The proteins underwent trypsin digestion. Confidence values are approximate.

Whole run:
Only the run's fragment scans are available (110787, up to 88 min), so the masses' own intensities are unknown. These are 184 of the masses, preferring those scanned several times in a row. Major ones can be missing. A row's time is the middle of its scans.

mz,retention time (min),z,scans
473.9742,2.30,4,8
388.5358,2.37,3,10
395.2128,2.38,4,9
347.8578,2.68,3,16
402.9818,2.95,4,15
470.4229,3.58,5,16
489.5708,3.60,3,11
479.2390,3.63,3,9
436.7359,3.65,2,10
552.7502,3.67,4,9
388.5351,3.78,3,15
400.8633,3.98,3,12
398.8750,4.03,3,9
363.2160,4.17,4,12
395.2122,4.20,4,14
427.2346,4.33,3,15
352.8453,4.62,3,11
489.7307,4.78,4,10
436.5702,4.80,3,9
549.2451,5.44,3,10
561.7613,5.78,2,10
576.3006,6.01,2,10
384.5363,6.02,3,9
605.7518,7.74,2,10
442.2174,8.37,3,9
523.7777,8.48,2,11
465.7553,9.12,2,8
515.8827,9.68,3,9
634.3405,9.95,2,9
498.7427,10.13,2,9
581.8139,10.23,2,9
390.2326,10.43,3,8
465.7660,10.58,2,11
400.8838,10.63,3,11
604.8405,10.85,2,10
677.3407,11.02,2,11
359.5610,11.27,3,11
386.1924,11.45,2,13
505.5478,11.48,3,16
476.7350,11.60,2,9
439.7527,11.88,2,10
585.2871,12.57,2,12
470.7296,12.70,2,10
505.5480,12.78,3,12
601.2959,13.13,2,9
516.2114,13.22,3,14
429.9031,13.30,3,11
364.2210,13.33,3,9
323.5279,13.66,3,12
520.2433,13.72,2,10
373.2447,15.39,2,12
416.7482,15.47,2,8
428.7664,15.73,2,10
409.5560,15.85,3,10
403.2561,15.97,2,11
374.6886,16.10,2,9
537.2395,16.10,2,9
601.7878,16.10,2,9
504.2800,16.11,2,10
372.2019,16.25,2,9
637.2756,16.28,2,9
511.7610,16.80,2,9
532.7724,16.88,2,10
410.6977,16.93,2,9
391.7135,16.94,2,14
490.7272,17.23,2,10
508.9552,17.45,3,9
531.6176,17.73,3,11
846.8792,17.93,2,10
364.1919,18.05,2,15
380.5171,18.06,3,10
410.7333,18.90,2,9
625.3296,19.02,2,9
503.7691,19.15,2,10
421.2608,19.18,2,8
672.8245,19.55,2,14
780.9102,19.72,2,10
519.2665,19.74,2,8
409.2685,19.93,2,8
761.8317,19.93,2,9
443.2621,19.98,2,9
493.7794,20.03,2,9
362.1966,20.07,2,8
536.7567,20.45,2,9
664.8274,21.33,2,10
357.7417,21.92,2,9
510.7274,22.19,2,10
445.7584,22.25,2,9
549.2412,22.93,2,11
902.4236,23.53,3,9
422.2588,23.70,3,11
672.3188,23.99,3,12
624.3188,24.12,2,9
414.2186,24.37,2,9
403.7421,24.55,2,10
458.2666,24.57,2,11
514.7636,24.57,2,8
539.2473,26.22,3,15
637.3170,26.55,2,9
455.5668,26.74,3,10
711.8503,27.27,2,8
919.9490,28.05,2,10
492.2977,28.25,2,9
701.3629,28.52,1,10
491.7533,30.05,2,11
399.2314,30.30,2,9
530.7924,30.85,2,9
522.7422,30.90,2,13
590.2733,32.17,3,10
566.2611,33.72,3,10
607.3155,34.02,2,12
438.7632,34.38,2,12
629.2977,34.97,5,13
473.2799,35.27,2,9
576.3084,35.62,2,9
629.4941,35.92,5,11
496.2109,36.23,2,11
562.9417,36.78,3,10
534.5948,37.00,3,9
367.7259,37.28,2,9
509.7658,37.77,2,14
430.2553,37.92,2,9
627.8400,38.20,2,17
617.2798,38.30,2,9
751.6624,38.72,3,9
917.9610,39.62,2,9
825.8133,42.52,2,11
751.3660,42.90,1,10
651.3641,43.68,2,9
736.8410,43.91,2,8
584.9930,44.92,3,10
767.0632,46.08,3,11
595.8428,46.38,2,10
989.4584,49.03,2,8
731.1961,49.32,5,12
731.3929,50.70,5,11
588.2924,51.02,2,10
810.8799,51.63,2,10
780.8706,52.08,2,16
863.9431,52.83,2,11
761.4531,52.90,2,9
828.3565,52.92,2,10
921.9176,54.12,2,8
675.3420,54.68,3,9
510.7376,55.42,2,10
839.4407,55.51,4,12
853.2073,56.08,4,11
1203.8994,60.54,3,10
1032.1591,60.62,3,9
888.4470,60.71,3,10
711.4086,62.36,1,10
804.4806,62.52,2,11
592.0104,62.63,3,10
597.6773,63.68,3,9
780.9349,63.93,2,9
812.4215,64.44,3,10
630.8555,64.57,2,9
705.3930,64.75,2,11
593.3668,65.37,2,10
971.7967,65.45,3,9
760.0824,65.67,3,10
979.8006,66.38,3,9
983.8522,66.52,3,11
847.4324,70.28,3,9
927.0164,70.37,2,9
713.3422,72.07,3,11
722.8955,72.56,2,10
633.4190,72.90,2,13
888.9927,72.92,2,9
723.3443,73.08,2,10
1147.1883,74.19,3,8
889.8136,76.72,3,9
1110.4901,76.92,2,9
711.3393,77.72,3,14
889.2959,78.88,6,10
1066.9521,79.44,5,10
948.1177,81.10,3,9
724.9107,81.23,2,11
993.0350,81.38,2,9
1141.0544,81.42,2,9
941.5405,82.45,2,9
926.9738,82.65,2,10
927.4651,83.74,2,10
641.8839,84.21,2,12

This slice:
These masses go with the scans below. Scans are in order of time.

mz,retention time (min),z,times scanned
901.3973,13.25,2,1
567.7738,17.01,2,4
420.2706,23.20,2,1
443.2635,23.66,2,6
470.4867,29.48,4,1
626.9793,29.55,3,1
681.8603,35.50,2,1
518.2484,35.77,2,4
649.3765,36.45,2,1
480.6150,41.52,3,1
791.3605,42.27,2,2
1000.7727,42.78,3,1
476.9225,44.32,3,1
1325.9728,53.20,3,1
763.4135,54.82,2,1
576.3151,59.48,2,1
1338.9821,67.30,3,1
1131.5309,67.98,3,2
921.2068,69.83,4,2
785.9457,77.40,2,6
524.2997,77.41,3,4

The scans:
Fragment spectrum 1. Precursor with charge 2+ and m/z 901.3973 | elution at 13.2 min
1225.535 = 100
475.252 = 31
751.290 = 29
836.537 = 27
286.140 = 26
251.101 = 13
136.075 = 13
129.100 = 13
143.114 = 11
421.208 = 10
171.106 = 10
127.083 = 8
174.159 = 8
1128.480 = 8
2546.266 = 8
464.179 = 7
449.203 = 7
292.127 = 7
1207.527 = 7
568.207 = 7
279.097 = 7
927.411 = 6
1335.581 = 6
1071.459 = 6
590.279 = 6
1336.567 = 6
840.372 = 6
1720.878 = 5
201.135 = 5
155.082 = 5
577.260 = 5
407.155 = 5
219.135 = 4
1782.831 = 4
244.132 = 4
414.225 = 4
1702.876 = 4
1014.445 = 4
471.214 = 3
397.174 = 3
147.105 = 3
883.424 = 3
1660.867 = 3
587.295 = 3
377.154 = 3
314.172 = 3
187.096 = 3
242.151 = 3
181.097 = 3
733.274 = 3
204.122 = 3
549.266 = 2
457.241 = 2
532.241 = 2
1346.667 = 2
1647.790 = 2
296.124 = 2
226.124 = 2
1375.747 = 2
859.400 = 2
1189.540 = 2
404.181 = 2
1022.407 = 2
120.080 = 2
Rank 1: GIDYQPGGSSSYDPSSGK (99%)
Annotation:
Imm-Y 136.075
internal-PG 155.082
internal-SY 251.101
internal-DY 279.097
b3 286.140
internal-YQ 292.127
internal-DYQ 407.155
a4 421.208
b4 449.203
y5-H2O 457.241
y5 475.252
a5 549.266
b5 577.260
y6 590.279
y8 840.372
y9 927.411
y10 1014.445
y11 1071.459
y12 1128.480
y13-H2O 1207.527
y13 1225.535
y14-H2O 1335.581
y14-NH3 1336.567

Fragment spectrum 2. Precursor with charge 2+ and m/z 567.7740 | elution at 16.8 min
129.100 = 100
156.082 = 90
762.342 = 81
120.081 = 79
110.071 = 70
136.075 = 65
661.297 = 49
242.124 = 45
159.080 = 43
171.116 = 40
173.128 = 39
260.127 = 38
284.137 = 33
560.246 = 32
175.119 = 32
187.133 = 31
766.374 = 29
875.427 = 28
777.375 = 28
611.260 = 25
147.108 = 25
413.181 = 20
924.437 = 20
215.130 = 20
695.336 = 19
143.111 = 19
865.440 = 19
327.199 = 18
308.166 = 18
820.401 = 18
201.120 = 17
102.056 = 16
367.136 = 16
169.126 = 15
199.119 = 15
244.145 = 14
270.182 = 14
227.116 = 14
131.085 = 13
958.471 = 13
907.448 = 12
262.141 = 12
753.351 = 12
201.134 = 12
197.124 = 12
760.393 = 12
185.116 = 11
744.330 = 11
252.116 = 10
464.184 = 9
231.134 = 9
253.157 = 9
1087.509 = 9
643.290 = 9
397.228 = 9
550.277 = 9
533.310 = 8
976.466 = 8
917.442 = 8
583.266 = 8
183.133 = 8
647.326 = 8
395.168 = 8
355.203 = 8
Rank 1: TGTLTTFEGAH (99%)
Annotation:
Imm-E 102.056
Imm-H 110.071
Imm-F 120.081
y2 227.116
b3 260.127
y3 284.137
b4-H2O 355.203
y4-H2O 395.168
y4 413.181
y5 560.246
y6-H2O 643.290
y6 661.297
y7-H2O 744.330
y7 762.342
y8 875.427
y9-H2O 958.471
y9 976.466

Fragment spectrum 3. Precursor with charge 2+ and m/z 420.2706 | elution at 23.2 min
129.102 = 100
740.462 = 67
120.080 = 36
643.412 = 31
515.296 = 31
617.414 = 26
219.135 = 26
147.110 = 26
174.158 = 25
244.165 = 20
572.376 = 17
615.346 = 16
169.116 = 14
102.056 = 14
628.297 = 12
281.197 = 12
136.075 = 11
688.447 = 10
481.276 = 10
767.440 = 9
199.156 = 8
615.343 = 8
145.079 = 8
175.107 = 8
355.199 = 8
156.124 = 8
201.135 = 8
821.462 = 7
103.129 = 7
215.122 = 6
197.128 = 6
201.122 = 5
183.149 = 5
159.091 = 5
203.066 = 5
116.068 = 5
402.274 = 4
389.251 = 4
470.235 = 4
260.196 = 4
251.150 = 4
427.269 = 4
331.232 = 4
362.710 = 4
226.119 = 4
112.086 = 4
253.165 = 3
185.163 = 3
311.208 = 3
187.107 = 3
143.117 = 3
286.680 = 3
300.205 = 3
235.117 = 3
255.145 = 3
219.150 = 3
Rank 1: VPAGLAALK (99%)
Annotation:
y1-H2O 129.102
b2 197.128
y2 260.196
y3 331.232
y4 402.274
y6 572.376
y7 643.412
y8 740.462

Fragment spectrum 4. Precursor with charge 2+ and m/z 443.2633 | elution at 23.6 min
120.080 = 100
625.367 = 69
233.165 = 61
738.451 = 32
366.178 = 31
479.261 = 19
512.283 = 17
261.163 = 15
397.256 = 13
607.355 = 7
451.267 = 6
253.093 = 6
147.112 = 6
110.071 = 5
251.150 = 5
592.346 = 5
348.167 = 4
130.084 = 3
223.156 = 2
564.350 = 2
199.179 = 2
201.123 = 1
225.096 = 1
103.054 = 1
Rank 1: FLIDHIK (95%)
Annotation:
Imm-H 110.071
Imm-F 120.080
y1-NH3 130.084
y1 147.112
internal-HI-CO 223.156
internal-DH-CO 225.096
a2 233.165
internal-HI 251.150
internal-DH 253.093
b2 261.163
internal-IDH 366.178
y3 397.256
internal-LIDH 479.261
y4 512.283
y5-H2O 607.355
y5 625.367
y6 738.451

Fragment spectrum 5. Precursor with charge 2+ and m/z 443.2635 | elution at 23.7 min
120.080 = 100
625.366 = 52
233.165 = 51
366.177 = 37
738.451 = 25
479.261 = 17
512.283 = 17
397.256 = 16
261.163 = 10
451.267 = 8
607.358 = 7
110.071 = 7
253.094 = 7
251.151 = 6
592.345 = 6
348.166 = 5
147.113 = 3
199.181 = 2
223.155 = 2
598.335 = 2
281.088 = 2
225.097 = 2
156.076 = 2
Same precursor as scan 4 and at about the same time. Shared peaks include scan 4's b2, y1, y3, y4, y5 and y6.
Rank 1: FLIDHIK (95%)
Annotation:
Imm-H 110.071
Imm-F 120.080
y1 147.113
internal-HI-CO 223.155
internal-DH-CO 225.097
a2 233.165
internal-HI 251.151
internal-DH 253.094
b2 261.163
internal-IDH 366.177
y3 397.256
internal-LIDH 479.261
y4 512.283
y5-H2O 607.358
y5 625.366
y6 738.451

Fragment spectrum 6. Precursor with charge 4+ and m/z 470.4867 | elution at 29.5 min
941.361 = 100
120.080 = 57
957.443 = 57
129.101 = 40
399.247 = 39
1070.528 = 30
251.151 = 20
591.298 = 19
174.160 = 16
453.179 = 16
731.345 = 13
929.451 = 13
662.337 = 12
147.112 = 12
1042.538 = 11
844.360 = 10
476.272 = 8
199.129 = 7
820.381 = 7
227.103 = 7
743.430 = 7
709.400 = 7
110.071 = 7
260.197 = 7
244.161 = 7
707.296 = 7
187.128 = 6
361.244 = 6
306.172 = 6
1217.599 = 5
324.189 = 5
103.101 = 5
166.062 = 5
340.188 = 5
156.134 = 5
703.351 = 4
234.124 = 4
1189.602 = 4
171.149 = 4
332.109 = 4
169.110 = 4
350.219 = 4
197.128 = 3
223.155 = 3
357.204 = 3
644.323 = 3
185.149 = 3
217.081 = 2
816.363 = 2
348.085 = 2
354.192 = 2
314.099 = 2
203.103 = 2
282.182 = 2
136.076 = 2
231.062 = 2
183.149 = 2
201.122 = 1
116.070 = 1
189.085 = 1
Rank 1: LHVEDHPELFADDTIK (99%)
Annotation:
Imm-H 110.071
Imm-F 120.080
y1-H2O 129.101
y1 147.112
internal-DT-CO 189.085
internal-DT 217.081
a2 223.155
internal-PE 227.103
internal-DD 231.062
b2 251.151
y2 260.197
internal-DDT-H2O 314.099
internal-DDT 332.109
internal-PEL 340.188
b3 350.219
y3 361.244
y4 476.272
y5 591.298
y6-H2O 644.323
y6 662.337
a6 703.351
b6 731.345
a8 929.451
b8 957.443
a9 1042.538
b9 1070.528
a10 1189.602
b10 1217.599

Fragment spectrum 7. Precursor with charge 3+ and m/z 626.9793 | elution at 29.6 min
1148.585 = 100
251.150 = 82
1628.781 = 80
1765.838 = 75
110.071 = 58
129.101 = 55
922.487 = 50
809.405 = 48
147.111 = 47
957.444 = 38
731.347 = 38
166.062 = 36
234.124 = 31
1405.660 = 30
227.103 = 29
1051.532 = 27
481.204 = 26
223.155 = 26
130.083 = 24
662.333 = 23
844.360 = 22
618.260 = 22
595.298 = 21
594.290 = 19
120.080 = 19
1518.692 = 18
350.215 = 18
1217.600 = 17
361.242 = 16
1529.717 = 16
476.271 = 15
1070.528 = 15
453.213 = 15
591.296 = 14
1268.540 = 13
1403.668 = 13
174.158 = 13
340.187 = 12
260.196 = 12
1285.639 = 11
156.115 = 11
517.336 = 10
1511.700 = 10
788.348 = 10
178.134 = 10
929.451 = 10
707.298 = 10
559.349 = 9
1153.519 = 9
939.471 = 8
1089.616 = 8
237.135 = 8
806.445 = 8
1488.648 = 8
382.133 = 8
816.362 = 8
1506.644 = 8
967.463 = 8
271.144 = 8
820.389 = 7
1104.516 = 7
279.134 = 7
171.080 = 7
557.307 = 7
The same neutral mass as scan 6, in a different charge state and at about the same time. Recurring here: scan 6's b9, b10, y1, y2, y3, y4, y5 and y6.
Rank 1: LHVEDHPELFADDTIK (99%)
Annotation:
Imm-H 110.071
Imm-F 120.080
y1-H2O 129.101
y1 147.111
a2 223.155
internal-PE 227.103
internal-HV 237.135
b2 251.150
y2 260.196
internal-PEL 340.187
b3 350.215
y3 361.242
internal-EDH 382.133
y4 476.271
internal-HVED 481.204
y5 591.296
b5 594.290
y6 662.333
b6 731.347
y7 809.405
y8 922.487
a8 929.451
b8 957.444
y9 1051.532
b9 1070.528
y10 1148.585
b10 1217.600
y11 1285.639
b12 1403.668
y13-H2O 1511.700
b13 1518.692
y13 1529.717
y14 1628.781
y15 1765.838

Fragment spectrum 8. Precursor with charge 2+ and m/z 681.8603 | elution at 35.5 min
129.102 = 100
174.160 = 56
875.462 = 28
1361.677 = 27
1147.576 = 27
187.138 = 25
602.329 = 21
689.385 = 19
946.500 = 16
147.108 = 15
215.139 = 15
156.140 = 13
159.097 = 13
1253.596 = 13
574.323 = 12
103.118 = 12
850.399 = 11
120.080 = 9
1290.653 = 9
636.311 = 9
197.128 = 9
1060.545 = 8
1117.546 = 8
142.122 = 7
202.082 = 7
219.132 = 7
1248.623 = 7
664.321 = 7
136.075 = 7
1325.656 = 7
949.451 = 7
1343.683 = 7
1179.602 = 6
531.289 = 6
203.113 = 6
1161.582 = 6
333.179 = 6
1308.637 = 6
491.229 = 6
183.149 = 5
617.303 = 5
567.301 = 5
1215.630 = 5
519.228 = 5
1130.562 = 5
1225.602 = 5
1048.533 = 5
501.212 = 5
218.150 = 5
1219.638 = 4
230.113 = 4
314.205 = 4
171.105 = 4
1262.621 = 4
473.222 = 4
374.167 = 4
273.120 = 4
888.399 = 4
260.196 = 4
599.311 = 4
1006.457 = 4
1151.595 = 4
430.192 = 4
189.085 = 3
Rank 1: ITSNAWDSNLIK picked at isotope +1 (99%)
Annotation:
y1-H2O 129.102
b2-H2O 197.128
b2 215.139
y2 260.196
y6 689.385
y7 875.462
y8 946.500
y9 1060.545
y10 1147.576
y11 1248.623

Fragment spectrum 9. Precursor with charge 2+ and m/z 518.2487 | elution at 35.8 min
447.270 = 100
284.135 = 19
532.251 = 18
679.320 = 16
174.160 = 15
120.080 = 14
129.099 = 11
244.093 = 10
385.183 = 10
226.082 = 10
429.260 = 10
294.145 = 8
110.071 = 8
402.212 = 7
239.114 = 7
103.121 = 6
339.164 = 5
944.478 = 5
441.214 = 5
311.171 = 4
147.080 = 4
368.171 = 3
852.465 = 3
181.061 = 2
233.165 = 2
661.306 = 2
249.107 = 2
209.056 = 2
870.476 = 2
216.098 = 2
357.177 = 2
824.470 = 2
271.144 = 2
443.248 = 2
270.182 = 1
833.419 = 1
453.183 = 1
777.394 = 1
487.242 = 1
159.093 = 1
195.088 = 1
Rank 1: ENLFFTHQ (99%)
Annotation:
Imm-H 110.071
Imm-F 120.080
a2 216.098
b2-H2O 226.082
b2 244.093
y2 284.135
b3-H2O 339.164
b3 357.177
y3 385.183
y4 532.251
y5-H2O 661.306
y5 679.320

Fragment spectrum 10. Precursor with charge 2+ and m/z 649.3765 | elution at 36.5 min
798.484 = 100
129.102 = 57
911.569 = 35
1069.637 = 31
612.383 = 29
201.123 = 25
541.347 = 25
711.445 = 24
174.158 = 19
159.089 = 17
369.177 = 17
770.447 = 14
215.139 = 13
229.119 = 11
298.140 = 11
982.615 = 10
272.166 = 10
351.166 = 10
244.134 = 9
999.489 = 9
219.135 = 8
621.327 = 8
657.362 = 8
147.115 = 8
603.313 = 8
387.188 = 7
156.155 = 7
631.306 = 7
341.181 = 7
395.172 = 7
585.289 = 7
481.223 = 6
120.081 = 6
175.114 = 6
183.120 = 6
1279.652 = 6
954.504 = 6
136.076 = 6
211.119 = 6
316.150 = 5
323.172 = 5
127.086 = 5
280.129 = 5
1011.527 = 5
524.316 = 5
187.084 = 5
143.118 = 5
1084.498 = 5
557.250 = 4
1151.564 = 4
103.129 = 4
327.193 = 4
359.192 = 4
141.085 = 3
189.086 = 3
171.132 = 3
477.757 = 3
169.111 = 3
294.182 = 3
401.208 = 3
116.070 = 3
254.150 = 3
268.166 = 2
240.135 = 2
Rank 1: EVSAISVAPGIVR (99%)
Annotation:
a2 201.123
b2 229.119
internal-VAP 268.166
b3-H2O 298.140
b3 316.150
a4 359.192
b4-H2O 369.177
b4 387.188
y5-NH3 524.316
y5 541.347
y6 612.383
y8 798.484
y9 911.569
y11 1069.637

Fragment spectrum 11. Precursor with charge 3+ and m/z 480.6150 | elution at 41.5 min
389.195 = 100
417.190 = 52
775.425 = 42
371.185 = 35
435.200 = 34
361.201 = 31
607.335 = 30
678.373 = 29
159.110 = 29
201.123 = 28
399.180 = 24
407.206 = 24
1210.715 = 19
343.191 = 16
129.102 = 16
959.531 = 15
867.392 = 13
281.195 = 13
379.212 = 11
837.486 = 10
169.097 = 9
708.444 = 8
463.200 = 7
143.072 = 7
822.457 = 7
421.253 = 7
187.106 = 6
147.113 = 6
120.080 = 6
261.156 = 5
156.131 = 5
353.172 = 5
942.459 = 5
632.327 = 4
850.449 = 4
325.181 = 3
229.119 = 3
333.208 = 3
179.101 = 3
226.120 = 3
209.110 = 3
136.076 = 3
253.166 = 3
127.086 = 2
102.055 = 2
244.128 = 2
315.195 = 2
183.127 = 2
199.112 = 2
Rank 1: DIIRPIVEEINK picked at isotope +1 (80%)
Annotation:
Imm-E 102.055
y1-H2O 129.102
y1 147.113
a2 201.123
b2 229.119
y2-NH3 244.128
y2 261.156
y5 632.327
b6 708.444
y10 1210.715

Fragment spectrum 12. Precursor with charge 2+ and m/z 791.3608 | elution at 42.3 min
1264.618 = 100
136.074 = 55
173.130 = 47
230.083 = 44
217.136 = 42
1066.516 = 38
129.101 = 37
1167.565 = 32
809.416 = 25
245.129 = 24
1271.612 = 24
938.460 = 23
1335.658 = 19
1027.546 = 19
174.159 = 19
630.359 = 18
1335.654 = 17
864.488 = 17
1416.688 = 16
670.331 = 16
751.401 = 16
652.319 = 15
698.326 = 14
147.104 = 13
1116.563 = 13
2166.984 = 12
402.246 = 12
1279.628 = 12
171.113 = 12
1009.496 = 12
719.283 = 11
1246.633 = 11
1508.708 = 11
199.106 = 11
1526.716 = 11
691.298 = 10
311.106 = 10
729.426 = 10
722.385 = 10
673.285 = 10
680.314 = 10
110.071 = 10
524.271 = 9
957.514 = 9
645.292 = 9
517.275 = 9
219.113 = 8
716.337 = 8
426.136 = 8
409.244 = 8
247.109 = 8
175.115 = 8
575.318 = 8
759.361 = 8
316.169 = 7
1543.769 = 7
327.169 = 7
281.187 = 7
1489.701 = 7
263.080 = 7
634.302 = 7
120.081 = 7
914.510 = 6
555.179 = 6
Rank 1: YM(+15.99)DEYLNLDYVK (99%)
Annotation:
y1-H2O 129.101
Imm-Y 136.074
b2-CH4SO 247.109
b2 311.106
y3 409.244
b3 426.136
y4 524.271
b4 555.179
y6 751.401
precursor-CH4SO++ 759.361
y7 864.488
y8 1027.546
y10 1271.612

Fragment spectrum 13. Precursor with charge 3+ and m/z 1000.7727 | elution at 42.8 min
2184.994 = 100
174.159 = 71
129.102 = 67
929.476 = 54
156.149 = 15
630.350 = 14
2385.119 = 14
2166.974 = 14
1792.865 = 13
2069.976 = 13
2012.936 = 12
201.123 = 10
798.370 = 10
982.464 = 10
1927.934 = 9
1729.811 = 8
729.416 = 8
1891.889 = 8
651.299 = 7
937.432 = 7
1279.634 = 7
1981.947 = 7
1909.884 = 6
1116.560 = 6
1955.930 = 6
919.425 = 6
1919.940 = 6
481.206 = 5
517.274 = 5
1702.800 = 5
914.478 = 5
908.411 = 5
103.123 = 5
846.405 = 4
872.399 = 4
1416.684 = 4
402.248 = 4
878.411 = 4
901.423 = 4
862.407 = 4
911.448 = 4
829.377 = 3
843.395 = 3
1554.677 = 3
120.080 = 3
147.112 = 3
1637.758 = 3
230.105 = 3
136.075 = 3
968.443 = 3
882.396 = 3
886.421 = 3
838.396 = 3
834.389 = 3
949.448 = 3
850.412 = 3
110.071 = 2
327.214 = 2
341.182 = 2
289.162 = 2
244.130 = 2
Rank 1: unknown

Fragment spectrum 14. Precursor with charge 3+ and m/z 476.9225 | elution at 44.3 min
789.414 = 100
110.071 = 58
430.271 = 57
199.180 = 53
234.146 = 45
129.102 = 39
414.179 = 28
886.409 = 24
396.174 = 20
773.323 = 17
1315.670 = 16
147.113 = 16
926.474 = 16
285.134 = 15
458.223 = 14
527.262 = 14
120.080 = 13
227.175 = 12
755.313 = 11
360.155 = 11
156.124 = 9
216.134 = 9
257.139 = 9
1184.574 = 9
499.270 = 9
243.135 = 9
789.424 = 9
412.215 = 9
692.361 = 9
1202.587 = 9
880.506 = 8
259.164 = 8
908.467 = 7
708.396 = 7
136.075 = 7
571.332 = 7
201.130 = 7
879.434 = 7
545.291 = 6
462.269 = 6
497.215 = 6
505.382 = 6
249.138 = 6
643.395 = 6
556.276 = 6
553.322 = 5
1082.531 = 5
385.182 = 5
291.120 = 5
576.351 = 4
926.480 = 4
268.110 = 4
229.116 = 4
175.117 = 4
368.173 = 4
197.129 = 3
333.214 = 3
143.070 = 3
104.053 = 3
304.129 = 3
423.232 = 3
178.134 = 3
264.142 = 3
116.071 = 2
Rank 1: LLEFHPFDPVSK (99%)
Annotation:
Imm-H 110.071
Imm-F 120.080
y1-H2O 129.102
y1 147.113
internal-PV 197.129
a2 199.180
y2-H2O 216.134
b2 227.175
y2 234.146
internal-LE 243.135
internal-FH-CO 257.139
y5-H2O++ 264.142
internal-FH 285.134
y3 333.214
internal-PFD 360.155
internal-EFH 414.179
y4 430.271
internal-HPFD 497.215
internal-LEFH 527.262
y5 545.291
internal-PFDPV 556.276
y6 692.361
y7 789.414
y8-H2O 908.467
y8 926.474
y10-H2O 1184.574
y10 1202.587
y11 1315.670

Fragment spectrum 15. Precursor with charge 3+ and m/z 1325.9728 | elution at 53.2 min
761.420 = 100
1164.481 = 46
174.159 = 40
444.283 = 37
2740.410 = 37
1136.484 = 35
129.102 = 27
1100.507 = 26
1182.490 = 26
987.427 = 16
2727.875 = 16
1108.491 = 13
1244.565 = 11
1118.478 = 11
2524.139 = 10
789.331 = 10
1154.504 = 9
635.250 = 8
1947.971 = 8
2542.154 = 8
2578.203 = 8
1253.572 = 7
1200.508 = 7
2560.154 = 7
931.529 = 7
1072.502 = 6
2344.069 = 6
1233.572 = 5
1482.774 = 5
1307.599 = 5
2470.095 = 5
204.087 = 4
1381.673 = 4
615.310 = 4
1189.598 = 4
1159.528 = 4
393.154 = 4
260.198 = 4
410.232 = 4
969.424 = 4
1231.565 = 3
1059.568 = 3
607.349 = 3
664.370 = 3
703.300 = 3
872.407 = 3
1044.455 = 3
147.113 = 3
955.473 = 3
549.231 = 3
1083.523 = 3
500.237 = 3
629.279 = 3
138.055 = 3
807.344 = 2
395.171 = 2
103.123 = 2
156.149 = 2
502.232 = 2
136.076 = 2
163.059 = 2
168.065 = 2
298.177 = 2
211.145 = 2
Rank 1: AADELEDKDIPLAQIDCTENQQLCQEQGIPGYPSLK picked at isotope +3 (85%)
Annotation:
y1-H2O 129.102
Imm-Y 136.076
y1 147.113
y2 260.198
internal-PSL 298.177
y4 444.283
b5 500.237
internal-PGYPS 502.232
y5 607.349
b6 629.279
y6 664.370
y7 761.420
b8 872.407
y9 931.529
b9-H2O 969.424
b9 987.427
b10 1100.507
b13 1381.673

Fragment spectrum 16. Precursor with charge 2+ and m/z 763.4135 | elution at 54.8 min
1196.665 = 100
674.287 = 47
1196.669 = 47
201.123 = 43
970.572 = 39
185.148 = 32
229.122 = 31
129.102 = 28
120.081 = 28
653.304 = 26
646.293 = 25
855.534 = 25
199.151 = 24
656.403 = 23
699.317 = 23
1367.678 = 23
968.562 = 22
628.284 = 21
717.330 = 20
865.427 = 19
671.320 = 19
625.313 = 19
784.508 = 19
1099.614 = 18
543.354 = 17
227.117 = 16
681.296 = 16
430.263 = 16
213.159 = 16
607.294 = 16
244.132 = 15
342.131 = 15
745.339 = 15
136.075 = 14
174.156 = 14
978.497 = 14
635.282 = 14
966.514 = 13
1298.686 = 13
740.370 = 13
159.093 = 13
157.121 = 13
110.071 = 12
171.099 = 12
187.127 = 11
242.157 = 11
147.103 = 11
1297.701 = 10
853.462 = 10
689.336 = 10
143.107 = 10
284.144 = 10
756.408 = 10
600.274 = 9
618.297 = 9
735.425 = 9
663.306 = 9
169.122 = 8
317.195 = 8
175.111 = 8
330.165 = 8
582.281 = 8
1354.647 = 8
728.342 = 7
Rank 1: DLTPEDAQLLLAAR (99%)
Annotation:
a2 201.123
b2 229.122
y3 317.195
b3 330.165
internal-PED 342.131
y5 543.354
y7 784.508
y8 855.534
y9 970.572
y10 1099.614
y11 1196.665
y12 1297.701

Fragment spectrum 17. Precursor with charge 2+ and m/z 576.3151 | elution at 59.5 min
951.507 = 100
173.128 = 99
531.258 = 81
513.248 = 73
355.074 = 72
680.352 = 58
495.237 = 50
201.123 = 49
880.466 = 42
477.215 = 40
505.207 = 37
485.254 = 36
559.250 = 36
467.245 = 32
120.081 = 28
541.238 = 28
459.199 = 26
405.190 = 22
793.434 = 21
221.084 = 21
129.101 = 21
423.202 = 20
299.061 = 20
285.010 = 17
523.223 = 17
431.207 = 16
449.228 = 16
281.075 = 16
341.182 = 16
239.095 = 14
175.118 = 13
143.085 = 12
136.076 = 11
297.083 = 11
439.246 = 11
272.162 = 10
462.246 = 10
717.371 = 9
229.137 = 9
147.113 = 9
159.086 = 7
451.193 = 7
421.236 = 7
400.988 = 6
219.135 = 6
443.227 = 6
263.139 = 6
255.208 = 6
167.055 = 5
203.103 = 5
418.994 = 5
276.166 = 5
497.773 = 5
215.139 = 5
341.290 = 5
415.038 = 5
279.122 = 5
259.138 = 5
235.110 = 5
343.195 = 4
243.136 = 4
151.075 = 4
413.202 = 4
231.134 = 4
Rank 1: SIASIFAWTR (99%)
Annotation:
Imm-F 120.081
a2 173.128
y1 175.118
b2 201.123
y2-NH3 259.138
b3 272.162
y2 276.166
b4-H2O 341.182
internal-FAW 405.190
y3 462.246
y8-H2O++ 467.245
y5 680.352
y6 793.434
y7 880.466
y8 951.507

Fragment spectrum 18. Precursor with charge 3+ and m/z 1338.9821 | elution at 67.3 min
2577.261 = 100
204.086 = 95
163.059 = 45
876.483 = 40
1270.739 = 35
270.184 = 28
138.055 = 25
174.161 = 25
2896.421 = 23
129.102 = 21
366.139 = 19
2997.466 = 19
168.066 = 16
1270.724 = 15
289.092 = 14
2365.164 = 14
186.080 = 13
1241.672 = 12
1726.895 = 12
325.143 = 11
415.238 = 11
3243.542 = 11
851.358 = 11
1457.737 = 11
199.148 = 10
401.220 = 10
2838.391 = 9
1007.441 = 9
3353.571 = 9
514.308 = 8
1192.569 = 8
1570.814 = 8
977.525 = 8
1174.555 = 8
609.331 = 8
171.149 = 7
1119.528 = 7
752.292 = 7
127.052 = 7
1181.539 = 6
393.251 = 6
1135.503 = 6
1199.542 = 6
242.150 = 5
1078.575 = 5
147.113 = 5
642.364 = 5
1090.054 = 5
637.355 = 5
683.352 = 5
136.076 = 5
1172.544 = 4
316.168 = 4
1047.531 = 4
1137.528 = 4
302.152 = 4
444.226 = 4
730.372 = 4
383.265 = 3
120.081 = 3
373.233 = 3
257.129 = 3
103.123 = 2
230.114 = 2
Rank 1: VVAMLQQDMTGYVPDADSEHVGVITDYTTPGLTDFVK picked at isotope +2 (99%)
Annotation:
Imm-F 120.081
y1-H2O 129.102
Imm-Y 136.076
y1 147.113
a2 171.149
internal-LQ 242.150
b3 270.184
internal-VAM 302.152
internal-AML 316.168
y3 393.251
b4 401.220
internal-VAML 415.238
internal-AMLQ 444.226
b5 514.308
y5 609.331
b6 642.364
y8 876.483
y9 977.525
y10 1078.575
y20++ 1090.054
b21-NH3++ 1135.503
b22++ 1172.544
b11 1174.555
y13 1457.737
y14 1570.814
y16 1726.895
y22 2365.164
y24 2577.261
y27 2896.421
y28 2997.466
y30 3243.542
y31-H2O 3353.571

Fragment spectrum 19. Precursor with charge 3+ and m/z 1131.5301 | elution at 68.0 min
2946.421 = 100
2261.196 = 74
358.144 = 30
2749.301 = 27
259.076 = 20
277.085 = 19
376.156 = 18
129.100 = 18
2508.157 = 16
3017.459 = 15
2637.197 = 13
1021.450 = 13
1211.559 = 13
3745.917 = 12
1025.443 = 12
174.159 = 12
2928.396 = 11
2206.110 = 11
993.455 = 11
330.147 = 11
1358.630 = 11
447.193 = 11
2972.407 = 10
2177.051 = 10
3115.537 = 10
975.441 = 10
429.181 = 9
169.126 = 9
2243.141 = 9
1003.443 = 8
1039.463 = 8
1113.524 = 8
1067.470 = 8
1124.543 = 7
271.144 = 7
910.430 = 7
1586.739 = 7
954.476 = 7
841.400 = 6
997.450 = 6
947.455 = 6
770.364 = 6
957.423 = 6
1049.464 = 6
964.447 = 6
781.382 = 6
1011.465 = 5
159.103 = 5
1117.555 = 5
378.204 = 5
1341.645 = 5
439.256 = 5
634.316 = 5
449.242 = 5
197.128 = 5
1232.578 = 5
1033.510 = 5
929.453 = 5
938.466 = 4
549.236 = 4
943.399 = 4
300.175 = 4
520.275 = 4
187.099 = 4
Rank 1: EM(+15.99)VAPVLESEDALYDKIDFSVDEFNAASGSK (99%)
Annotation:
internal-PV 197.128
b2-H2O 259.076
b2 277.085
b3-H2O 358.144
b3 376.156
y4 378.204
b4-H2O 429.181
internal-PVLE 439.256
b4 447.193
y5 449.242
y6 520.275
y7 634.316
y8 781.382
y9 910.430
b9-H2O 954.476
y11 1124.543
y12 1211.559
y13 1358.630
y15 1586.739
y20 2177.051
y23 2508.157
y24 2637.197
y27-H2O 2928.396
y27 2946.421
y28 3017.459

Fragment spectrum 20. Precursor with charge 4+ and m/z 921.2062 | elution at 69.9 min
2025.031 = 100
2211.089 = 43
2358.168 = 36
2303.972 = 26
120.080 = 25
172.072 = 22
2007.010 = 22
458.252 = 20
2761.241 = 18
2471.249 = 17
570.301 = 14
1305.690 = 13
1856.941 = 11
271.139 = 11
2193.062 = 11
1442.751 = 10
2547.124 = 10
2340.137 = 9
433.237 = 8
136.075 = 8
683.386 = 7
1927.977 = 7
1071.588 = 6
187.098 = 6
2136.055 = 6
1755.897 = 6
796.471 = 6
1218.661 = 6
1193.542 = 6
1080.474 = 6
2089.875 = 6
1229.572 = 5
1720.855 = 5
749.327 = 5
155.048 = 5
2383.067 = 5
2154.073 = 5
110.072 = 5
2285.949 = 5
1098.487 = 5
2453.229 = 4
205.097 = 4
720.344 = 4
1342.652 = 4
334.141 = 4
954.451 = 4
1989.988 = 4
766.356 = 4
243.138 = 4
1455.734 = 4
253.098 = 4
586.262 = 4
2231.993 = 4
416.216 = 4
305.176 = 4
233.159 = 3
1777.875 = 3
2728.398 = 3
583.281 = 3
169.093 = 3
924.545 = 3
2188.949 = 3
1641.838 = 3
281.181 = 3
Rank 1: GNVFANYSTGSILFGEPATNAQHSFFQLLHQGTK (80%); GNVFANYSTGSILFGEPATNAQHSFFQLIHQGTK (15%)
Mass alone cannot separate the I and L versions.
Annotation (top candidate):
Imm-H 110.072
Imm-F 120.080
Imm-Y 136.075
b2-NH3 155.048
b2 172.072
internal-FG 205.097
b3 271.139
internal-FGE 334.141
y4-NH3 416.216
y4 433.237
y5 570.301
internal-PATNAQ 583.281
b6-NH3 586.262
y6 683.386
b7-NH3 749.327
b7 766.356
y7 796.471
y9 1071.588
b11-H2O 1080.474
b11 1098.487
b12-H2O 1193.542
y10 1218.661
y11 1305.690
y12 1442.751
y14 1641.838
y15 1755.897
y16 1856.941
y17 1927.977
y18-H2O 2007.010
y18 2025.031
y19-H2O 2136.055
y19 2154.073
y20-H2O 2193.062
y20 2211.089
y21-H2O 2340.137
y21 2358.168
y22-H2O 2453.229
y22 2471.249
y25 2728.398

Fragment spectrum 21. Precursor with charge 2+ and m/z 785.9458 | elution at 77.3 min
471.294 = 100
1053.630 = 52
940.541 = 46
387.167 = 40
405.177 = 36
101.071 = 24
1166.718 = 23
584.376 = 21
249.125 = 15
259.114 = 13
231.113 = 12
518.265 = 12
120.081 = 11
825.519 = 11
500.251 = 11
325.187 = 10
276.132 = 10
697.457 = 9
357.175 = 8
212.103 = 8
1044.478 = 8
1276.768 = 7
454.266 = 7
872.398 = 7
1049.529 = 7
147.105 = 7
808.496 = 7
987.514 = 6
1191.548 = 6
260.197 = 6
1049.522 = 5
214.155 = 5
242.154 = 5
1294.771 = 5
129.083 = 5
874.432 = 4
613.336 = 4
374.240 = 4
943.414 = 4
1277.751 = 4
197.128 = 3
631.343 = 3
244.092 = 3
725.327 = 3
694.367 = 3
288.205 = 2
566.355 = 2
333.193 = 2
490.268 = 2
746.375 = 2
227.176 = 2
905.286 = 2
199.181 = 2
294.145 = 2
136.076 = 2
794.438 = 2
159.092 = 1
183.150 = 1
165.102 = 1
Rank 1: EFQIIDQLLPNLK (99%)
Annotation:
Imm-Q 101.071
Imm-F 120.081
internal-II-CO 199.181
internal-PN 212.103
internal-II 227.176
internal-DQ 244.092
a2 249.125
y2 260.197
internal-FQ 276.132
internal-LPN 325.187
internal-IDQ 357.175
y3 374.240
b3-H2O 387.167
b3 405.177
y4-NH3 454.266
y4 471.294
a4 490.268
b4-H2O 500.251
b4 518.265
y5 584.376
b5-H2O 613.336
b5 631.343
y6 697.457
b6 746.375
y7-NH3 808.496
y7 825.519
b7 874.432
y8 940.541
b8 987.514
y9 1053.630
y10 1166.718
y11-H2O 1276.768
y11-NH3 1277.751
y11 1294.771

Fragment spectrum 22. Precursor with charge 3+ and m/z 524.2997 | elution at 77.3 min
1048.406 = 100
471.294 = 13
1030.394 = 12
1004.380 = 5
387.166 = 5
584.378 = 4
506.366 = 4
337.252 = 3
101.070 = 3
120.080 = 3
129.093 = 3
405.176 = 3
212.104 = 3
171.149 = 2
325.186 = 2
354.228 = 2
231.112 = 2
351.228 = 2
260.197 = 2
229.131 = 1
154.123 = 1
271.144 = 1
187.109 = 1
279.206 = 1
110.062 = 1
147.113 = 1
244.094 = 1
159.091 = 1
The same neutral mass as scan 21, at another charge and at about the same time. Shared peaks include that scan's b3, y2, y4 and y5.
Rank 1: EFQIIDQLLPNLK (90%)
Annotation:
Imm-Q 101.070
Imm-F 120.080
y1 147.113
y2 260.197
b3-H2O 387.166
b3 405.176
y4 471.294
y5 584.378

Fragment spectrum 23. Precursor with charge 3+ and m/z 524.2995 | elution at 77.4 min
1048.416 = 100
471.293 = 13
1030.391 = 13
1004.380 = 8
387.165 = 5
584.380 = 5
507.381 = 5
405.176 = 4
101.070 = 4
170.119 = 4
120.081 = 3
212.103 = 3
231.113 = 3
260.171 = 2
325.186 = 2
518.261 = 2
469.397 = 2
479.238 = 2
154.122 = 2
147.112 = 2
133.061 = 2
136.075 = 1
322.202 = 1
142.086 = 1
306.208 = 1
The same neutral mass as scan 21, at another charge and at about the same time. Recurring here: that scan's b3, b4, y4 and y5.
Rank 1: EFQIIDQLLPNLK (90%)
Annotation:
Imm-Q 101.070
Imm-F 120.081
y1 147.112
b3-H2O 387.165
b3 405.176
y4 471.293
b4 518.261
y5 584.380

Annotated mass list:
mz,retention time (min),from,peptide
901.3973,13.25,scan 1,GIDYQPGGSSSYDPSSGK
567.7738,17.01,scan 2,TGTLTTFEGAH
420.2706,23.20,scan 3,VPAGLAALK
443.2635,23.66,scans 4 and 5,FLIDHIK
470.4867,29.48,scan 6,LHVEDHPELFADDTIK
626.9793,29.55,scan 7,LHVEDHPELFADDTIK
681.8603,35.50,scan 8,ITSNAWDSNLIK picked at isotope +1
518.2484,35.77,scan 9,ENLFFTHQ
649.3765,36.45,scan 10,EVSAISVAPGIVR
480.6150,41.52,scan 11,DIIRPIVEEINK picked at isotope +1 (uncertain)
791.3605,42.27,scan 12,YM(+15.99)DEYLNLDYVK
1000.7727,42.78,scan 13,unassigned
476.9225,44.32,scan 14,LLEFHPFDPVSK
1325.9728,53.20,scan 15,AADELEDKDIPLAQIDCTENQQLCQEQGIPGYPSLK picked at isotope +3
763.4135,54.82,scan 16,DLTPEDAQLLLAAR
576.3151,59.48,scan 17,SIASIFAWTR
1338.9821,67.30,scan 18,VVAMLQQDMTGYVPDADSEHVGVITDYTTPGLTDFVK picked at isotope +2
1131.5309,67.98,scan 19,EM(+15.99)VAPVLESEDALYDKIDFSVDEFNAASGSK
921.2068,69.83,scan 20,GNVFANYSTGSILFGEPATNAQHSFFQLLHQGTK (I or L uncertain)
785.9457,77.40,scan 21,EFQIIDQLLPNLK
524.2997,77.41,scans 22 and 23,EFQIIDQLLPNLK